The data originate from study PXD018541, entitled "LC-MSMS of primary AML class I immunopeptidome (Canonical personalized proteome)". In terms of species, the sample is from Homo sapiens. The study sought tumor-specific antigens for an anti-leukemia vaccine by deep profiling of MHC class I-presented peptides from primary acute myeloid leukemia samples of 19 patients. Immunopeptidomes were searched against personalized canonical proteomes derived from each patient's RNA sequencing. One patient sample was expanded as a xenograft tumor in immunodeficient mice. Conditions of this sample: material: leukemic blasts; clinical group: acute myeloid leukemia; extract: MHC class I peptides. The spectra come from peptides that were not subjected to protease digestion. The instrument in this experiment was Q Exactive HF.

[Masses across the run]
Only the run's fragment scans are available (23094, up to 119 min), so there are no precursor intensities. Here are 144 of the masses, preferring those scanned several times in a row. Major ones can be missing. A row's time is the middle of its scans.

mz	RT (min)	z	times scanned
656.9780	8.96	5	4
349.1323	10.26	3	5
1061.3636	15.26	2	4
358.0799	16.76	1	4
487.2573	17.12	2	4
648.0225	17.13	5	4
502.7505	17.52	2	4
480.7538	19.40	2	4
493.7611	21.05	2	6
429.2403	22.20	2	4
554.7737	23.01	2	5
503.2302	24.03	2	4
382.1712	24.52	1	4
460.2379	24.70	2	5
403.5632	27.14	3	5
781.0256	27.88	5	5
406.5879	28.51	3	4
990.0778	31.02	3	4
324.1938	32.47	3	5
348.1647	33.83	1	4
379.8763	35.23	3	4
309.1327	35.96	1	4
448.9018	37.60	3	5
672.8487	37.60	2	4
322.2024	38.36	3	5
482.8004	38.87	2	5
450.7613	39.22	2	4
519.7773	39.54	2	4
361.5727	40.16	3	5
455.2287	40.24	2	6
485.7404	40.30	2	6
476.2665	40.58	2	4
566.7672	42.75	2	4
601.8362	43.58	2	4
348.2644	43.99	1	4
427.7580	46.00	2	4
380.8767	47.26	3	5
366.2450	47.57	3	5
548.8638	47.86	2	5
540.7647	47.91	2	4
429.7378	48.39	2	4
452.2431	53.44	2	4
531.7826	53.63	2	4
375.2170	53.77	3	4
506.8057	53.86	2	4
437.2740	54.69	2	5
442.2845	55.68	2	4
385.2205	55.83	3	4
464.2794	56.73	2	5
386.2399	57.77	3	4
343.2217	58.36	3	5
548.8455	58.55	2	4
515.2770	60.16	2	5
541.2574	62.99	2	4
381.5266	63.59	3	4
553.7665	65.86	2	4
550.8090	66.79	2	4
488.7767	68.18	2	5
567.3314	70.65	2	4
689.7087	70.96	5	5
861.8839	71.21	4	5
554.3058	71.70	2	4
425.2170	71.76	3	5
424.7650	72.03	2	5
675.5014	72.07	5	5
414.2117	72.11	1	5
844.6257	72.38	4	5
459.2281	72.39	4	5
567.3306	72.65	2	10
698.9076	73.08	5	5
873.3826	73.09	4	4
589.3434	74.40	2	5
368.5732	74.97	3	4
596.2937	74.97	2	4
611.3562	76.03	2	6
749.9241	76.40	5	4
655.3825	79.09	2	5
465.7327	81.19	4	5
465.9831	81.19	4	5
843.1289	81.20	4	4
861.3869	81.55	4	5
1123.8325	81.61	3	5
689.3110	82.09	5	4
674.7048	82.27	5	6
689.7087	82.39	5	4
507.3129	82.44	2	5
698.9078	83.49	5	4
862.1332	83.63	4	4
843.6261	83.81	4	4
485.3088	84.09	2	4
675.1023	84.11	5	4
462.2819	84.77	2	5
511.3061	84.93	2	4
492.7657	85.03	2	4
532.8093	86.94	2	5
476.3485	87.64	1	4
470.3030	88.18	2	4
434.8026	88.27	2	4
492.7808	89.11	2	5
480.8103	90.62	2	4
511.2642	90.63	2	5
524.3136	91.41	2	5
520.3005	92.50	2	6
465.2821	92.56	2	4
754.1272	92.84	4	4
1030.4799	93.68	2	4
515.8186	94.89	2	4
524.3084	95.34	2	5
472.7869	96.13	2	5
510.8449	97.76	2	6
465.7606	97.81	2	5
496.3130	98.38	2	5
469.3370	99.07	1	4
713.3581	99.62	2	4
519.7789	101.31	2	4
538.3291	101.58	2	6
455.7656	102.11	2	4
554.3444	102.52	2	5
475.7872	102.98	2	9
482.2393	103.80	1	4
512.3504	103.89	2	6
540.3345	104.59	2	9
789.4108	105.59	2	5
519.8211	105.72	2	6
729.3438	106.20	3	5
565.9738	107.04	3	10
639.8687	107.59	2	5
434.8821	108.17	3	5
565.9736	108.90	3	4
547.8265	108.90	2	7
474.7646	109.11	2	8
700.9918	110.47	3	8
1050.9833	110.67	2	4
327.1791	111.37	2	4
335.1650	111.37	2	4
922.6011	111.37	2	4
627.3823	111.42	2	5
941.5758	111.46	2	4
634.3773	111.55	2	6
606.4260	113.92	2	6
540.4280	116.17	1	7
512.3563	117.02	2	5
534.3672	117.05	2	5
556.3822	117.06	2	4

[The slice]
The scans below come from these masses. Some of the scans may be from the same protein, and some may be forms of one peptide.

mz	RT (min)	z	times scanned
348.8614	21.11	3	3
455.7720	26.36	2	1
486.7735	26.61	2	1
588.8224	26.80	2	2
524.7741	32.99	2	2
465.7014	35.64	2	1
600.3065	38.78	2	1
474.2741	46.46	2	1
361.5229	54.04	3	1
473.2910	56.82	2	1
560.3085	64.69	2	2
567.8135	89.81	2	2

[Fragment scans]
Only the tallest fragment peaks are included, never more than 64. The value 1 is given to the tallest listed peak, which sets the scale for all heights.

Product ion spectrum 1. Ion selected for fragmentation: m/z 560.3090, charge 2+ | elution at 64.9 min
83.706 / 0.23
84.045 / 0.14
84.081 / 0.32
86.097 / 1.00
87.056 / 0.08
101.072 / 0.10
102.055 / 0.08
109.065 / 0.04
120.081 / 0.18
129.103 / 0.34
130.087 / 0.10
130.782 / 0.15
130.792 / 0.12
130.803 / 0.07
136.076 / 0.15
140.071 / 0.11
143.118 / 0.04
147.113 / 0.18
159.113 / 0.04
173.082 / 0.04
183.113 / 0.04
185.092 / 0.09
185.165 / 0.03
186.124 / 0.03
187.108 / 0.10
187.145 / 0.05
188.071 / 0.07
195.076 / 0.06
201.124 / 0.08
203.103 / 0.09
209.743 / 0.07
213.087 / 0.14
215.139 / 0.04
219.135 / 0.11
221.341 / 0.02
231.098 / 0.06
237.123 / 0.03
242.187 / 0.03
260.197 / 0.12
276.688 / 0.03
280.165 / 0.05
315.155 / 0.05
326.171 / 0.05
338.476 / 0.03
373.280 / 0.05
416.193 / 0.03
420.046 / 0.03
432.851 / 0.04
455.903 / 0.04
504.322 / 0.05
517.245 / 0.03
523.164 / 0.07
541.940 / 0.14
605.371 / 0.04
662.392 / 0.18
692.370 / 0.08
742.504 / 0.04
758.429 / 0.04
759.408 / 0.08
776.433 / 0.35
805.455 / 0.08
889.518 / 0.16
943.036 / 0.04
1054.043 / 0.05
Peak labels:
147.113: y(1) +K
260.197: y(2) +L
373.280: y(3) +I
504.322: y(4) +M
605.371: y(5) +T
662.392: y(6) +G
776.433: y(7) +N
889.518: y(8) +L
231.098: b(2) +ET
129.103: y(1)-H2O
130.087: y(1)-NH3
242.187: y(2)-H2O
758.429: y(7)-H2O
759.408: y(7)-NH3
213.087: b(2)-H2O
326.171: b(3)-H2O
102.055: a(1)
203.103: a(2)
187.145: internal TL-CO
215.139: internal TL
84.045: immonium E-H2O
84.081: immonium K-NH3
86.097: immonium L/I
87.056: immonium N
Candidates:
1) ETLNGTMILK [almost certain]
Source protein: Cytohesin-interacting protein (CYTIP, O60759)

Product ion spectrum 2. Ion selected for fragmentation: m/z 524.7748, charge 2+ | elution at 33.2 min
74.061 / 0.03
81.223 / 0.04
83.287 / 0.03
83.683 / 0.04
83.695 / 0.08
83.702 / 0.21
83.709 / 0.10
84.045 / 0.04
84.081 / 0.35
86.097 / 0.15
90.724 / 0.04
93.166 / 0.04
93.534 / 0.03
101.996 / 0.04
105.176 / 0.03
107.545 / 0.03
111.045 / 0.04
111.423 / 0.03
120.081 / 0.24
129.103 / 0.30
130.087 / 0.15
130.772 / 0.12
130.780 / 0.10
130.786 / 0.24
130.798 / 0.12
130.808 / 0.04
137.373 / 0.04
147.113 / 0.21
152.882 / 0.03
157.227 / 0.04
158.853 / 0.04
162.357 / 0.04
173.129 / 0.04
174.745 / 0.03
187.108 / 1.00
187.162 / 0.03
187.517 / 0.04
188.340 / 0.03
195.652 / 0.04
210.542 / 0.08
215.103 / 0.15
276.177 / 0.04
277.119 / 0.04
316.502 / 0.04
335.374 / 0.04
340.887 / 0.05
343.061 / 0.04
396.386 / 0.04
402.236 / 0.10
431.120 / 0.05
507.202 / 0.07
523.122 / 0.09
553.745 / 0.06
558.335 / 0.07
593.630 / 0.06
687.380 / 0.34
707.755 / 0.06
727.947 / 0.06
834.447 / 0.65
Peak labels:
147.113: y(1) +K
402.236: y(4) +PSA
558.335: y(5) +R
687.380: y(6) +E
834.447: y(7) +F
215.103: b(2) +DV
129.103: y(1)-H2O
130.087: y(1)-NH3
187.108: a(2)
277.119: internal FE
84.045: immonium E-H2O
84.081: immonium K-NH3
120.081: immonium F
Candidates:
1) DVFERPSAK [almost certain]
Source protein: Microfibrillar-associated protein 1 (MFAP1, P55081)

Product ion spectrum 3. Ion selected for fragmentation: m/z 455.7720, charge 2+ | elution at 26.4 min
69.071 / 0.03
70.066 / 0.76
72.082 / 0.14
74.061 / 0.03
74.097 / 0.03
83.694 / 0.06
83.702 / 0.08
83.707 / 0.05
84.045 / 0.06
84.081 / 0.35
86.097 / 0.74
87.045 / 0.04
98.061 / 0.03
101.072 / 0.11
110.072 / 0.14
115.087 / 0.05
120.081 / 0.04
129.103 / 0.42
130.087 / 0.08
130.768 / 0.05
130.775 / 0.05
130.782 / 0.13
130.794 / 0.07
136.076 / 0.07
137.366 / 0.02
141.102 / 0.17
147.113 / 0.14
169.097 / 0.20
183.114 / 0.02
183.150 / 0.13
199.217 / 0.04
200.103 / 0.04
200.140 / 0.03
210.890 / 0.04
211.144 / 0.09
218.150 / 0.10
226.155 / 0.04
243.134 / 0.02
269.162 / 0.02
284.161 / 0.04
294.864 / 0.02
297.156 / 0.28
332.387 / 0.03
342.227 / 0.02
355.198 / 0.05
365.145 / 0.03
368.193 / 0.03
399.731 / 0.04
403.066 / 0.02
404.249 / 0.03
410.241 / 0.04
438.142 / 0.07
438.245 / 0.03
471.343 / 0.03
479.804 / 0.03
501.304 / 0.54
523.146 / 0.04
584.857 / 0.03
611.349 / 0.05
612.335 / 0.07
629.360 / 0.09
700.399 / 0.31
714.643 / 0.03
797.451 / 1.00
Peak labels:
147.113: y(1) +K
218.150: y(2) +A
404.249: y(4) +SV
501.304: y(5) +P
629.360: y(6) +Q
700.399: y(7) +A
797.451: y(8) +P
211.144: b(2) +IP
410.241: b(4) +AQ
129.103: y(1)-H2O
130.087: y(1)-NH3
200.140: y(2)-H2O
611.349: y(6)-H2O
612.335: y(6)-NH3
183.150: a(2)
141.102: internal PA-CO
169.097: internal PA
200.103: internal AQ
284.161: internal PSV
297.156: internal PAQ
355.198: internal PSVA
70.066: immonium P
72.082: immonium V
84.045: immonium Q-NH3
84.081: immonium K-NH3
86.097: immonium L/I
101.072: immonium Q
Candidates:
1) IPAQPSVAK [almost certain]
Source protein: Protein PRRC2C (PRRC2C, Q9Y520)

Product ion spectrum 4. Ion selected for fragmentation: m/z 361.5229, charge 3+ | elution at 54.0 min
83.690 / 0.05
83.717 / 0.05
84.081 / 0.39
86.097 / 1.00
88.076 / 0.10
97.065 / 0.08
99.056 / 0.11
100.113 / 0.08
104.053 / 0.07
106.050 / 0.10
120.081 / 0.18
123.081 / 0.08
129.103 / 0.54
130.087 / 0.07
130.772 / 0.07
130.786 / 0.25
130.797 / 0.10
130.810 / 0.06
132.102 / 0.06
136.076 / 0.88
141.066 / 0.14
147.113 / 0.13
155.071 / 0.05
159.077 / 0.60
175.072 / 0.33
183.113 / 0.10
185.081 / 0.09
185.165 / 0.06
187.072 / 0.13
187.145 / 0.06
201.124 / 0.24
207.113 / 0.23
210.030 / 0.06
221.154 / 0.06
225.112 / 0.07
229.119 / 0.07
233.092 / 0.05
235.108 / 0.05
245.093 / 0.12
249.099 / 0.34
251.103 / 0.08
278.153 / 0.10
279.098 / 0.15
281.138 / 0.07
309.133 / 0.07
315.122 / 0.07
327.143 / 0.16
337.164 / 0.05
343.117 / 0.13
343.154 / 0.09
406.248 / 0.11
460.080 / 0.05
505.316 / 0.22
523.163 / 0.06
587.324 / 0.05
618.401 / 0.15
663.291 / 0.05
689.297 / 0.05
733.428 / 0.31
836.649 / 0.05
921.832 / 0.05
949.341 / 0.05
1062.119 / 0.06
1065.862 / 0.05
Peak labels:
147.113: y(1) +K
278.153: y(2) +M
406.248: y(3) +K
505.316: y(4) +V
618.401: y(5) +I
733.428: y(6) +D
187.072: b(2) +DA
129.103: y(1)-H2O
130.087: y(1)-NH3
159.077: a(2)
84.081: immonium K-NH3
86.097: immonium L/I
104.053: immonium M
136.076: immonium Y
Candidates:
1) DAYDIVKMK [almost certain]
Source protein: Dual specificity protein phosphatase 6 (DUSP6, Q16828)

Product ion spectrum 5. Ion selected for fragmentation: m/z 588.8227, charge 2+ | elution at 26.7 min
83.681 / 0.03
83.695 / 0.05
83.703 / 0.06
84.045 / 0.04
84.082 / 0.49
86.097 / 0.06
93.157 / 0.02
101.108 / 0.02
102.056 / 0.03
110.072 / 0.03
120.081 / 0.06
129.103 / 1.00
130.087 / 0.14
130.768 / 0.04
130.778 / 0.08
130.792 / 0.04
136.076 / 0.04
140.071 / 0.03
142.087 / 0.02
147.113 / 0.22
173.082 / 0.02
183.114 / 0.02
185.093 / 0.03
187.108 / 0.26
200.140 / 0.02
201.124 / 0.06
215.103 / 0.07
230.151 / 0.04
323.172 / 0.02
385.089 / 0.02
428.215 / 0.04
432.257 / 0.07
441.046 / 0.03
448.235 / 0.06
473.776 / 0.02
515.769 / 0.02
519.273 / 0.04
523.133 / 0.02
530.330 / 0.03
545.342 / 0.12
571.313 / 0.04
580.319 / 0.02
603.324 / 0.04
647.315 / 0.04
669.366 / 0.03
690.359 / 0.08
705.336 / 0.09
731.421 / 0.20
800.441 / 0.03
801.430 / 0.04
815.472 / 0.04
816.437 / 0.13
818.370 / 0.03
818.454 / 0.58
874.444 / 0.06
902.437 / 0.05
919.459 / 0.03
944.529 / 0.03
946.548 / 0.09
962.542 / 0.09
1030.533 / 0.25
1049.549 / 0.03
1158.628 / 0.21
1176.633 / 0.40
Relative to scan 2, this peptide measures about 128.10 Da heavier. The peaks in common include scan 2's b(2) and y(1). Shifted by that mass: that scan's y(4) to 530.330 (y(5) here), y(6) to 815.472 (y(7) here), y(7) to 962.542 (y(8) here).
Peak labels:
147.113: y(1) +K
530.330: y(5)
815.472: y(7) +ER
962.542: y(8) +F
215.103: b(2) +DV
647.315: b(5) +FER
902.437: b(8) +PSA
1030.533: b(9) +K
515.769: b(9) 2+
129.103: y(1)-H2O
130.087: y(1)-NH3
944.529: y(8)-H2O
187.108: a(2)
874.444: a(8)
1176.633: precursor
84.045: immonium E-H2O
84.082: immonium K-NH3
101.108: immonium K
102.056: immonium E
120.081: immonium F
Candidates:
1) DVFERPSAKK [highly likely]
Source protein: Microfibrillar-associated protein 1 (MFAP1, P55081)
Further peaks fit a co-eluting peptide: ETKSWIREK, 2+, precursor 588.82. Ions: y(3) 432.257, y(4) 545.342, y(5) 731.421, y(6) 818.454, y(7) 946.548

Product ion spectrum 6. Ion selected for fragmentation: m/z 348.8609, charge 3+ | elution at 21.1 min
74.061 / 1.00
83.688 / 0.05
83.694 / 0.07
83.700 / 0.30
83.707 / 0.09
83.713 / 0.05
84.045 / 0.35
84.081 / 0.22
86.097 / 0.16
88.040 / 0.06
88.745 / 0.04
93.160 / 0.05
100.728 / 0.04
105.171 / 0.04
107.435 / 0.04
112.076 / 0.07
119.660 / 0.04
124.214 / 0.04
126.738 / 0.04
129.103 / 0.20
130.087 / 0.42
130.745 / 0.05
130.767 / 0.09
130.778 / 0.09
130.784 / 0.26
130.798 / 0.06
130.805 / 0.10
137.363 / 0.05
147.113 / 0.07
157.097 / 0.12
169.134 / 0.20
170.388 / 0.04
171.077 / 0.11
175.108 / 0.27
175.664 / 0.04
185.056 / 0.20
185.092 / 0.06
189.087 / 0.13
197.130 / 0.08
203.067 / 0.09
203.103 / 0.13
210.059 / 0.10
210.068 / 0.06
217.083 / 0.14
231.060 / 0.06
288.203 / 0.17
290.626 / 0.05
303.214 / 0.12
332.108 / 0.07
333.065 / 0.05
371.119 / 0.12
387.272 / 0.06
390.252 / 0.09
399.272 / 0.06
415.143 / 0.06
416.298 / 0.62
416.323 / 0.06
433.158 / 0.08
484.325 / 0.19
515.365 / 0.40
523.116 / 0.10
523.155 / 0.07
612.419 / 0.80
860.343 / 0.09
Peak labels:
147.113: y(1) +K
74.061: y(1) 2+
303.214: y(2) +R
416.298: y(3) +I
515.365: y(4) +V
612.419: y(5) +P
203.103: b(2) +TT
433.158: b(4) +DD
129.103: y(1)-H2O
130.087: y(1)-NH3
399.272: y(3)-NH3
185.092: b(2)-H2O
415.143: b(4)-H2O
175.108: a(2)
169.134: internal PV-CO
189.087: internal TD-CO
197.130: internal PV
203.067: internal DD-CO
217.083: internal TD
231.060: internal DD
332.108: internal TDD
84.081: immonium K-NH3
86.097: immonium L/I
88.040: immonium D
Candidates:
1) TTDDPVIRK [almost certain]
Source protein: Eukaryotic translation initiation factor 3 subunit D (EIF3D, O15371)

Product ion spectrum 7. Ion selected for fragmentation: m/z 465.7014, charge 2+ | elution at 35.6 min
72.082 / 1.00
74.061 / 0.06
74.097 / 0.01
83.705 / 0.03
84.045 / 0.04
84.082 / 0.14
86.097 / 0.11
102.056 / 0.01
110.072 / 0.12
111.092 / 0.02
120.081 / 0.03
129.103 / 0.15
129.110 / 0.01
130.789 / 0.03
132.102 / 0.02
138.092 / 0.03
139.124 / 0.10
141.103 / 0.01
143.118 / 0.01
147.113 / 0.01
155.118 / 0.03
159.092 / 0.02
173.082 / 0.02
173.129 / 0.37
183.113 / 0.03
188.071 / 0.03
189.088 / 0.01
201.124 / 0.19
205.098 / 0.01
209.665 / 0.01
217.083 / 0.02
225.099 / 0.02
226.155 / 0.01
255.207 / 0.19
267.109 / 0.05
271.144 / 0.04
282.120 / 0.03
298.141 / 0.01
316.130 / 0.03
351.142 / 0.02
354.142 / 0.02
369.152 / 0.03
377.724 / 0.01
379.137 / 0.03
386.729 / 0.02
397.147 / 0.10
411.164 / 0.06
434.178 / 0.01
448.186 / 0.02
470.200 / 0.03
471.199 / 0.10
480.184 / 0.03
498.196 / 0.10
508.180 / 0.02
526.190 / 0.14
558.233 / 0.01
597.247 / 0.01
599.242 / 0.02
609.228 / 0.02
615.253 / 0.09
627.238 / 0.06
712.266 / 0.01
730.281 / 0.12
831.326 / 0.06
Peak labels:
205.098: y(1) +W
471.199: y(3) +HE
558.233: y(4) +S
615.253: y(5) +G
730.281: y(6) +D
831.326: y(7) +T
201.124: b(2) +VT
316.130: y(2)-H2O
597.247: y(5)-H2O
712.266: y(6)-H2O
183.113: b(2)-H2O
298.141: b(3)-H2O
173.129: a(2)
189.088: internal TD-CO
217.083: internal TD
225.099: internal SH
267.109: internal HE
282.120: internal GSH
354.142: internal SHE
397.147: internal DGSH
411.164: internal GSHE
72.082: immonium V
74.061: immonium T
84.045: immonium E-H2O
102.056: immonium E
110.072: immonium H
159.092: immonium W
Candidates:
1) VTDGSHEW [almost certain]
Source protein: Nischarin (NISCH, Q9Y2I1)

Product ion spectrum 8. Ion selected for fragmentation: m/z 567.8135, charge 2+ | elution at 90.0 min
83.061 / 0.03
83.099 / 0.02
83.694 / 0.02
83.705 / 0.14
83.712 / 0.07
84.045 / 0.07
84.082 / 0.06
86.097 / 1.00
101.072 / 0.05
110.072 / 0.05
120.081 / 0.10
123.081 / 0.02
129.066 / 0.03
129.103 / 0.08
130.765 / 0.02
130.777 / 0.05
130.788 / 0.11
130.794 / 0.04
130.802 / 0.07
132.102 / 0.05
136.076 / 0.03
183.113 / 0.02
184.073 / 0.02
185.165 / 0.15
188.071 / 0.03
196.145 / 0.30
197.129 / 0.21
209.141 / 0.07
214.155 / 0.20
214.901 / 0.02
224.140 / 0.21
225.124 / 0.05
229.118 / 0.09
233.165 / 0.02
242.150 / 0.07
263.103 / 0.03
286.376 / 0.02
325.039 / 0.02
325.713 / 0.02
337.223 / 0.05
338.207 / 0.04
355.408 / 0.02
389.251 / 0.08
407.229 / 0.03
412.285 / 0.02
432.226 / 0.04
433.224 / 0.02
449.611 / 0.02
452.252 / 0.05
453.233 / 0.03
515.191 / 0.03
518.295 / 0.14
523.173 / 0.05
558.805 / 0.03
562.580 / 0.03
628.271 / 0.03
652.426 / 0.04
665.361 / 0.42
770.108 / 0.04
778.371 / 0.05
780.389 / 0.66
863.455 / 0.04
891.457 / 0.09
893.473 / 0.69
Peak labels:
132.102: y(1) +L
389.251: y(3) +RT
518.295: y(4) +E
665.361: y(5) +F
780.389: y(6) +D
893.473: y(7) +L
242.150: b(2) +QL
224.140: b(2)-H2O
225.124: b(2)-NH3
337.223: b(3)-H2O
338.207: b(3)-NH3
452.252: b(4)-H2O
453.233: b(4)-NH3
101.072: a(1)
214.155: a(2)
558.805: precursor-H2O 2+
229.118: internal LD
263.103: internal DF
433.224: internal FER
84.045: immonium E-H2O
86.097: immonium L/I
120.081: immonium F
Candidates:
1) QLLDFERTL [almost certain]
Source protein: Dual specificity protein phosphatase 6 (DUSP6, Q16828) (or a close relative)

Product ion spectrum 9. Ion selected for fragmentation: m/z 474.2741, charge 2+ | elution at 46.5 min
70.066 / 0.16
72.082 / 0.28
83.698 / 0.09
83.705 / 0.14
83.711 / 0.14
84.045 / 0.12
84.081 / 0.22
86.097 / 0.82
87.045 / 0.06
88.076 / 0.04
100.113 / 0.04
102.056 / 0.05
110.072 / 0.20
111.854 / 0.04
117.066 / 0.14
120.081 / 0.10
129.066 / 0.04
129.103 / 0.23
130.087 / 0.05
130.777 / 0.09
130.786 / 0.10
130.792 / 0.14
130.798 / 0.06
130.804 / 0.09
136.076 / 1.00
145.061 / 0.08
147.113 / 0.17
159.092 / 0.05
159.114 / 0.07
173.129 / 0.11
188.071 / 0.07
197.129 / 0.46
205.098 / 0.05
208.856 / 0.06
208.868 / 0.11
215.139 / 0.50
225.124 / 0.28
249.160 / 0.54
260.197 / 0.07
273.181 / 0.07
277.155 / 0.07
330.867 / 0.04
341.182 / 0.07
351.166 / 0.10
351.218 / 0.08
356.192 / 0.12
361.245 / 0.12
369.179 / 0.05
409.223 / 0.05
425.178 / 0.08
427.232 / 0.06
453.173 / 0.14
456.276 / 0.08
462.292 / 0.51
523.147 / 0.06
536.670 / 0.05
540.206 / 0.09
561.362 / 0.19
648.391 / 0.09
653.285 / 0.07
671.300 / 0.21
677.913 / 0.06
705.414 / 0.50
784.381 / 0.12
Peak labels:
147.113: y(1) +K
260.197: y(2) +L
361.245: y(3) +T
462.292: y(4) +T
561.362: y(5) +V
648.391: y(6) +S
705.414: y(7) +G
129.103: y(1)-H2O
130.087: y(1)-NH3
225.124: b(2)-H2O
369.179: b(4)-H2O
102.056: a(1)
215.139: a(2)
72.082: immonium V
84.045: immonium E-H2O
84.081: immonium K-NH3
86.097: immonium L/I
Candidates:
1) ELGSVTTLK [almost certain]
Source protein: Leucine-rich repeat-containing protein 27 (LRRC27, Q9C0I9)

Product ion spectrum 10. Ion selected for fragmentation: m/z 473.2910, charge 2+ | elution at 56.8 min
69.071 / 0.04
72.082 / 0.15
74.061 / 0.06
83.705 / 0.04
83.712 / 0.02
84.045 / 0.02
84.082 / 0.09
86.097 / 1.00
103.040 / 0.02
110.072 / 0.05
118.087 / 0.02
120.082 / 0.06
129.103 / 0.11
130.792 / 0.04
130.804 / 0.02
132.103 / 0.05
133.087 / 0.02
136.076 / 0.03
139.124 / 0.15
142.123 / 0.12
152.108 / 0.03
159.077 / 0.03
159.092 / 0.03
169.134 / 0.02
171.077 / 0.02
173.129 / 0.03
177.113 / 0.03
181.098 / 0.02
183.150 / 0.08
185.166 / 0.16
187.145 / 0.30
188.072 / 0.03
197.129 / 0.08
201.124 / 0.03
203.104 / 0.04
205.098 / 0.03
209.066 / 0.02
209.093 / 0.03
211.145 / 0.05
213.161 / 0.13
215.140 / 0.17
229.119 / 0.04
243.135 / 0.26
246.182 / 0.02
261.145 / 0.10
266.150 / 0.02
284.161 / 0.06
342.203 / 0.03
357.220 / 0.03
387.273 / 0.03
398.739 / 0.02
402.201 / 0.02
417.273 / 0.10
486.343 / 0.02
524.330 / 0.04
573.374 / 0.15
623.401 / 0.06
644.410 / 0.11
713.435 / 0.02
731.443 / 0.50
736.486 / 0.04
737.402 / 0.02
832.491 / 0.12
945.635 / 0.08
Peak labels:
118.087: y(1) +V
387.273: y(3) +RL
486.343: y(4) +V
573.374: y(5) +S
644.410: y(6) +A
731.443: y(7) +S
832.491: y(8) +T
215.140: b(2) +IT
213.161: y(2)-H2O
713.435: y(7)-H2O
357.220: y(7)-H2O 2+
197.129: b(2)-H2O
284.161: b(3)-H2O
187.145: a(2)
159.077: internal SA
72.082: immonium V
74.061: immonium T
86.097: immonium L/I
Candidates:
1) ITSASVRLV [almost certain]
Source protein: DNA damage-binding protein 1 (DDB1, Q16531)

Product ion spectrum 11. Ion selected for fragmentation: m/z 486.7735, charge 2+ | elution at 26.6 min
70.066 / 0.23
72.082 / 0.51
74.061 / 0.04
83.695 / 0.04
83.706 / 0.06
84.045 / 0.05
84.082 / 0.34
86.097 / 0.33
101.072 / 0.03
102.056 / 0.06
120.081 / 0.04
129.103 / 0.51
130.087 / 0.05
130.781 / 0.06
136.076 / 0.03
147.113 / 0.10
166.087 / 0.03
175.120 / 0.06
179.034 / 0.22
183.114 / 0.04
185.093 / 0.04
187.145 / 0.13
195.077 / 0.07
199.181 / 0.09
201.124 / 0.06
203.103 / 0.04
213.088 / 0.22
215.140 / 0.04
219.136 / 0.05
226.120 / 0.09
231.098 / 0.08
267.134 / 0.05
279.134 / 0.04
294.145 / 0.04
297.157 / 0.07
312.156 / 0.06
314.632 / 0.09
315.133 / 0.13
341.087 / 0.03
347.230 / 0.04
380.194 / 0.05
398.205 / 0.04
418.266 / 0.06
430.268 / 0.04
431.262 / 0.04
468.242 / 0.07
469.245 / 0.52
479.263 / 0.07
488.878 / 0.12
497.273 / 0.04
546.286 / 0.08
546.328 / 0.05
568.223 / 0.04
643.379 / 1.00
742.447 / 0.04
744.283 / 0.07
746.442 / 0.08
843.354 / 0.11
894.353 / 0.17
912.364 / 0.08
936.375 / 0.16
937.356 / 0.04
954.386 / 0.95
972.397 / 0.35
Peak labels:
147.113: y(1) +K
347.230: y(3) +TV
418.266: y(4) +A
546.328: y(5) +Q
643.379: y(6) +P
742.447: y(7) +V
231.098: b(2) +ET
129.103: y(1)-H2O
130.087: y(1)-NH3
201.124: y(4)-NH3 2+
213.088: b(2)-H2O
312.156: b(3)-H2O
102.056: a(1)
203.103: a(2)
297.157: internal PQA
398.205: internal PQAT
497.273: internal PQATV
70.066: immonium P
72.082: immonium V
74.061: immonium T
84.045: immonium E-H2O
84.082: immonium K-NH3
101.072: immonium Q
Candidates:
1) ETVPQATVK [almost certain]
Source protein: Histone-lysine N-methyltransferase NSD3 (NSD3, Q9BZ95)

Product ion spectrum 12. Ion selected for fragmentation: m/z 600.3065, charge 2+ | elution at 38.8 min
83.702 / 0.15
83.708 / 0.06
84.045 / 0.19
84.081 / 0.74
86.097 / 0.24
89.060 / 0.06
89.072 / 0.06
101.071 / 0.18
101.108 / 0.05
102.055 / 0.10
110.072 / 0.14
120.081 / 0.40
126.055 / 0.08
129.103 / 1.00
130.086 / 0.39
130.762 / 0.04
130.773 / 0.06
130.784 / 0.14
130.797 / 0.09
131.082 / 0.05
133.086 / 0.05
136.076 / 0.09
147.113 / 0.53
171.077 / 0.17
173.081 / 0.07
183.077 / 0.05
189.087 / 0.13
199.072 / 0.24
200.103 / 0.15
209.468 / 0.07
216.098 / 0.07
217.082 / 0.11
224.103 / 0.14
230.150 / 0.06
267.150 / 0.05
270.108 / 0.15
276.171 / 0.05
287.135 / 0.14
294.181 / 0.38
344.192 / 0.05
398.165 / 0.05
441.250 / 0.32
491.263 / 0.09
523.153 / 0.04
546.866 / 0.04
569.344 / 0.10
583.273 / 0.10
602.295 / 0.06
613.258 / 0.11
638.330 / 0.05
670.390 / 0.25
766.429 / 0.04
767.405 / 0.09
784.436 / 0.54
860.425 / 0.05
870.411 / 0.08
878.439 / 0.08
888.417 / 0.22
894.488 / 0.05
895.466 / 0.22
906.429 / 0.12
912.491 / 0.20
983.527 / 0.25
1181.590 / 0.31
Peak labels:
147.113: y(1) +K
294.181: y(2) +F
441.250: y(3) +F
569.344: y(4) +K
670.390: y(5) +T
784.436: y(6) +N
912.491: y(7) +Q
983.527: y(8) +A
217.082: b(2) +ES
906.429: b(8)
129.103: y(1)-H2O
130.086: y(1)-NH3
276.171: y(2)-H2O
766.429: y(6)-H2O
767.405: y(6)-NH3
894.488: y(7)-H2O
895.466: y(7)-NH3
199.072: b(2)-H2O
270.108: b(3)-H2O
398.165: b(4)-H2O
613.258: b(6)-H2O
888.417: b(8)-H2O
102.055: a(1)
189.087: a(2)
878.439: a(8)
200.103: internal AQ
216.098: internal NT
230.150: internal TK
287.135: internal SAQ
344.192: internal NTK
491.263: internal NTKF
84.045: immonium E-H2O
84.081: immonium K-NH3
101.071: immonium Q
101.108: immonium K
120.081: immonium F
Candidates:
1) ESAQNTKFFK [almost certain]
Source protein: Microfibrillar-associated protein 1 (MFAP1, P55081)

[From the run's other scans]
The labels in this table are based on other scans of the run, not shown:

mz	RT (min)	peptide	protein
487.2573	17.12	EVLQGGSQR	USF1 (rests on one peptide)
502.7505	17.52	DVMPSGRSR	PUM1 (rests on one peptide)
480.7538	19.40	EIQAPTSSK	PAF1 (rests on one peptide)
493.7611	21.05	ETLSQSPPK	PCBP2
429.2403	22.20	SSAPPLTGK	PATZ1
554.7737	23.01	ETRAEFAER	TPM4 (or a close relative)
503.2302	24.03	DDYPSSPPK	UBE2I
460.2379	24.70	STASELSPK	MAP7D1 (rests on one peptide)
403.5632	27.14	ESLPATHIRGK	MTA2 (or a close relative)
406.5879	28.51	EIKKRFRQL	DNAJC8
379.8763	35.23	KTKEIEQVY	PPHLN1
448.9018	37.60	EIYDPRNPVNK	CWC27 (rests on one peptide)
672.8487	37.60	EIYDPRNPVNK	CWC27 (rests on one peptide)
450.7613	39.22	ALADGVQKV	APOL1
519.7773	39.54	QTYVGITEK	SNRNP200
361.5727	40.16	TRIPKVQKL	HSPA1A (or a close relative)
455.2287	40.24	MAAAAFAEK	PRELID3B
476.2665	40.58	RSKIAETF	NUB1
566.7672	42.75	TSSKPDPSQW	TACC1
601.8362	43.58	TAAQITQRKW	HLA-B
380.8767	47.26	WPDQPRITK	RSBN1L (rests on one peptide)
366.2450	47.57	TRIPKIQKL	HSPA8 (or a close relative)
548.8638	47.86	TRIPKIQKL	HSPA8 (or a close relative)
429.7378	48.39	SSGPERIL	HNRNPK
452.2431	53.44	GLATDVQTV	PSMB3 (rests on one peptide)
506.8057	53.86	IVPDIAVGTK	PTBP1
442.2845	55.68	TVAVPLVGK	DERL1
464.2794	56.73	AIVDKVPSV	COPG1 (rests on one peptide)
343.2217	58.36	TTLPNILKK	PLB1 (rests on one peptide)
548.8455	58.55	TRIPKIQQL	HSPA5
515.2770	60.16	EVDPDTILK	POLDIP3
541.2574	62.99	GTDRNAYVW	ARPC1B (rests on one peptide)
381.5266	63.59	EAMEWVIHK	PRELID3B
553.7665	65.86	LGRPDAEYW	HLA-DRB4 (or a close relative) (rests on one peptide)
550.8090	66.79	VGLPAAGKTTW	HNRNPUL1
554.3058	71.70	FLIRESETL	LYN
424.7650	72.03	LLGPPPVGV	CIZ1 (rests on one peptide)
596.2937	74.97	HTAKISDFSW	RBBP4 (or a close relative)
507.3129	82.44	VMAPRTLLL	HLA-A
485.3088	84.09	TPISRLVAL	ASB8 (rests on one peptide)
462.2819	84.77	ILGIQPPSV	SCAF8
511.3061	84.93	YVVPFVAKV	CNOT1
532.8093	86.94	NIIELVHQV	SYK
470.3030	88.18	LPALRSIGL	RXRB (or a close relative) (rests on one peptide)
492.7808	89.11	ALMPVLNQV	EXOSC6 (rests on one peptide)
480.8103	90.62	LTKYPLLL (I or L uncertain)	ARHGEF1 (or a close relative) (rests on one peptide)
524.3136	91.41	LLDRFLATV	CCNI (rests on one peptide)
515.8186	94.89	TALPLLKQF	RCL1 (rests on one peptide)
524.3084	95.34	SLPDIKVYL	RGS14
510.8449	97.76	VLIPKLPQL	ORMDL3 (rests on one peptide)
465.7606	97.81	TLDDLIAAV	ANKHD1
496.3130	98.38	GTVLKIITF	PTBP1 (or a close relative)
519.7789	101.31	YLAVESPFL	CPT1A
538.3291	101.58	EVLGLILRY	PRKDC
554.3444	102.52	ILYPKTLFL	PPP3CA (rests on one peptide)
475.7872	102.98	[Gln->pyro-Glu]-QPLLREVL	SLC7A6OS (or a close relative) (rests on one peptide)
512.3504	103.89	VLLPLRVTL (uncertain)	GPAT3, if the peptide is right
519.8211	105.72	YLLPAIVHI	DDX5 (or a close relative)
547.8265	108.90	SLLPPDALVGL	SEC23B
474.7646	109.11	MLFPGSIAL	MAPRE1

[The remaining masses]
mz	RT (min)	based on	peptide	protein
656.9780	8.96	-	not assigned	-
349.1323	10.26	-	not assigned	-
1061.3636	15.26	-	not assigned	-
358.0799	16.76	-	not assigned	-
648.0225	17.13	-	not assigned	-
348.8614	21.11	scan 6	TTDDPVIRK	EIF3D
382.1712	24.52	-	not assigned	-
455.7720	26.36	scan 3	IPAQPSVAK	PRRC2C
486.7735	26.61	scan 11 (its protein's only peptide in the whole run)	ETVPQATVK	NSD3 (rests on one peptide)
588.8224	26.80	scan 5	DVFERPSAKK	MFAP1
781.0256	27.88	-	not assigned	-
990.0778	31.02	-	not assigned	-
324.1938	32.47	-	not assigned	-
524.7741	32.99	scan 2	DVFERPSAK	MFAP1
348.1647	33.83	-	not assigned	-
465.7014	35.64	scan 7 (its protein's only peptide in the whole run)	VTDGSHEW	NISCH (rests on one peptide)
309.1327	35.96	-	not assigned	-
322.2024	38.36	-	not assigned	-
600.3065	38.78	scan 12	ESAQNTKFFK	MFAP1
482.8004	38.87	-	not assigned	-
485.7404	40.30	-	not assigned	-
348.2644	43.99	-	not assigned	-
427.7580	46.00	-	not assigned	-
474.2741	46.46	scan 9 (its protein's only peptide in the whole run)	ELGSVTTLK	LRRC27 (rests on one peptide)
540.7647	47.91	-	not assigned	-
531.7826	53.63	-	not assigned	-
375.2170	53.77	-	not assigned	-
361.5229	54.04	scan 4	DAYDIVKMK	DUSP6
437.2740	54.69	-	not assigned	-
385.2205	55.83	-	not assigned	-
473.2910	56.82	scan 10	ITSASVRLV	DDB1
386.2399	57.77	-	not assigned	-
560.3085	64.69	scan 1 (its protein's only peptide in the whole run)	ETLNGTMILK	CYTIP (rests on one peptide)
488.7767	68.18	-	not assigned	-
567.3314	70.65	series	likely a PEG-type polymer or detergent, in a series with steps of C2H4O	-
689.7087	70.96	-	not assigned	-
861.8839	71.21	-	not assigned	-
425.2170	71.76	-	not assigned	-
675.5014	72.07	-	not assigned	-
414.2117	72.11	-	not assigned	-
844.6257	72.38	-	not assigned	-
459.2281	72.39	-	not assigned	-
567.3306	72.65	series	likely a PEG-type polymer or detergent, in a series with steps of C2H4O	-
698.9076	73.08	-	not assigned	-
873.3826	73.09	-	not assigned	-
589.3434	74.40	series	likely a PEG-type polymer or detergent, in a series with steps of C2H4O	-
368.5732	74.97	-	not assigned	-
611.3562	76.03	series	likely a PEG-type polymer or detergent, in a series with steps of C2H4O	-
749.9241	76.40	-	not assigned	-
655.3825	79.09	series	likely a PEG-type polymer or detergent, in a series with steps of C2H4O	-
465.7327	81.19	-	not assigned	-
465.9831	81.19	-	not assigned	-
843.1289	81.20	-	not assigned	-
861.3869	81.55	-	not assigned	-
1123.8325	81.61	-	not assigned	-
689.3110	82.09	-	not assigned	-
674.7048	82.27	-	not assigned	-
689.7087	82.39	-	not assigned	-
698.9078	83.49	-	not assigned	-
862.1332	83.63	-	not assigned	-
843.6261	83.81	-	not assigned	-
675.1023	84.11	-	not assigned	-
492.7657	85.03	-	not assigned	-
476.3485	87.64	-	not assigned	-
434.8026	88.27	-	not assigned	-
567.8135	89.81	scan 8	QLLDFERTL	DUSP6 (or a close relative)
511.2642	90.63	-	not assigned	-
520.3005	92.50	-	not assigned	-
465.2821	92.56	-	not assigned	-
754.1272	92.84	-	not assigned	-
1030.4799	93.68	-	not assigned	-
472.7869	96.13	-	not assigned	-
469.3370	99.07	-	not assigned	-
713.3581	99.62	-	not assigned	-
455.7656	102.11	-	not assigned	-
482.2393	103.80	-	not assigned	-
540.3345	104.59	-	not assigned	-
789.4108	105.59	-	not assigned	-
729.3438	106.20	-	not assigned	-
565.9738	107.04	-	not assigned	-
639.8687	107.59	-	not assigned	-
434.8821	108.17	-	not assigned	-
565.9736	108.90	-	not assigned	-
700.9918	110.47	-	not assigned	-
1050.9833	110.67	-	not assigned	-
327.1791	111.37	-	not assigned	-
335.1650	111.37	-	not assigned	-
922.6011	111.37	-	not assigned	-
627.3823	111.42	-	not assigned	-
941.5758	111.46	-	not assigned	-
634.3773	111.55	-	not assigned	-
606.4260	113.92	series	likely a PEG-type polymer or detergent, in a series with steps of C2H4O	-
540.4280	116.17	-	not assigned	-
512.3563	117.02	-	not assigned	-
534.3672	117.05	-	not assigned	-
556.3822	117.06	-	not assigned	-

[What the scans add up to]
- Scans 2, 5 and 12: 3 peptides of Microfibrillar-associated protein 1 (MFAP1, P55081). These scans cover residues 409-418 and 426-435 of its 439 residues.
- Scans 4 and 8: 2 peptides of Dual specificity protein phosphatase 6 (DUSP6, Q16828). These scans cover residues 318-326 and 339-347 of its 381 residues. 1 of the peptides could also come from a close relative.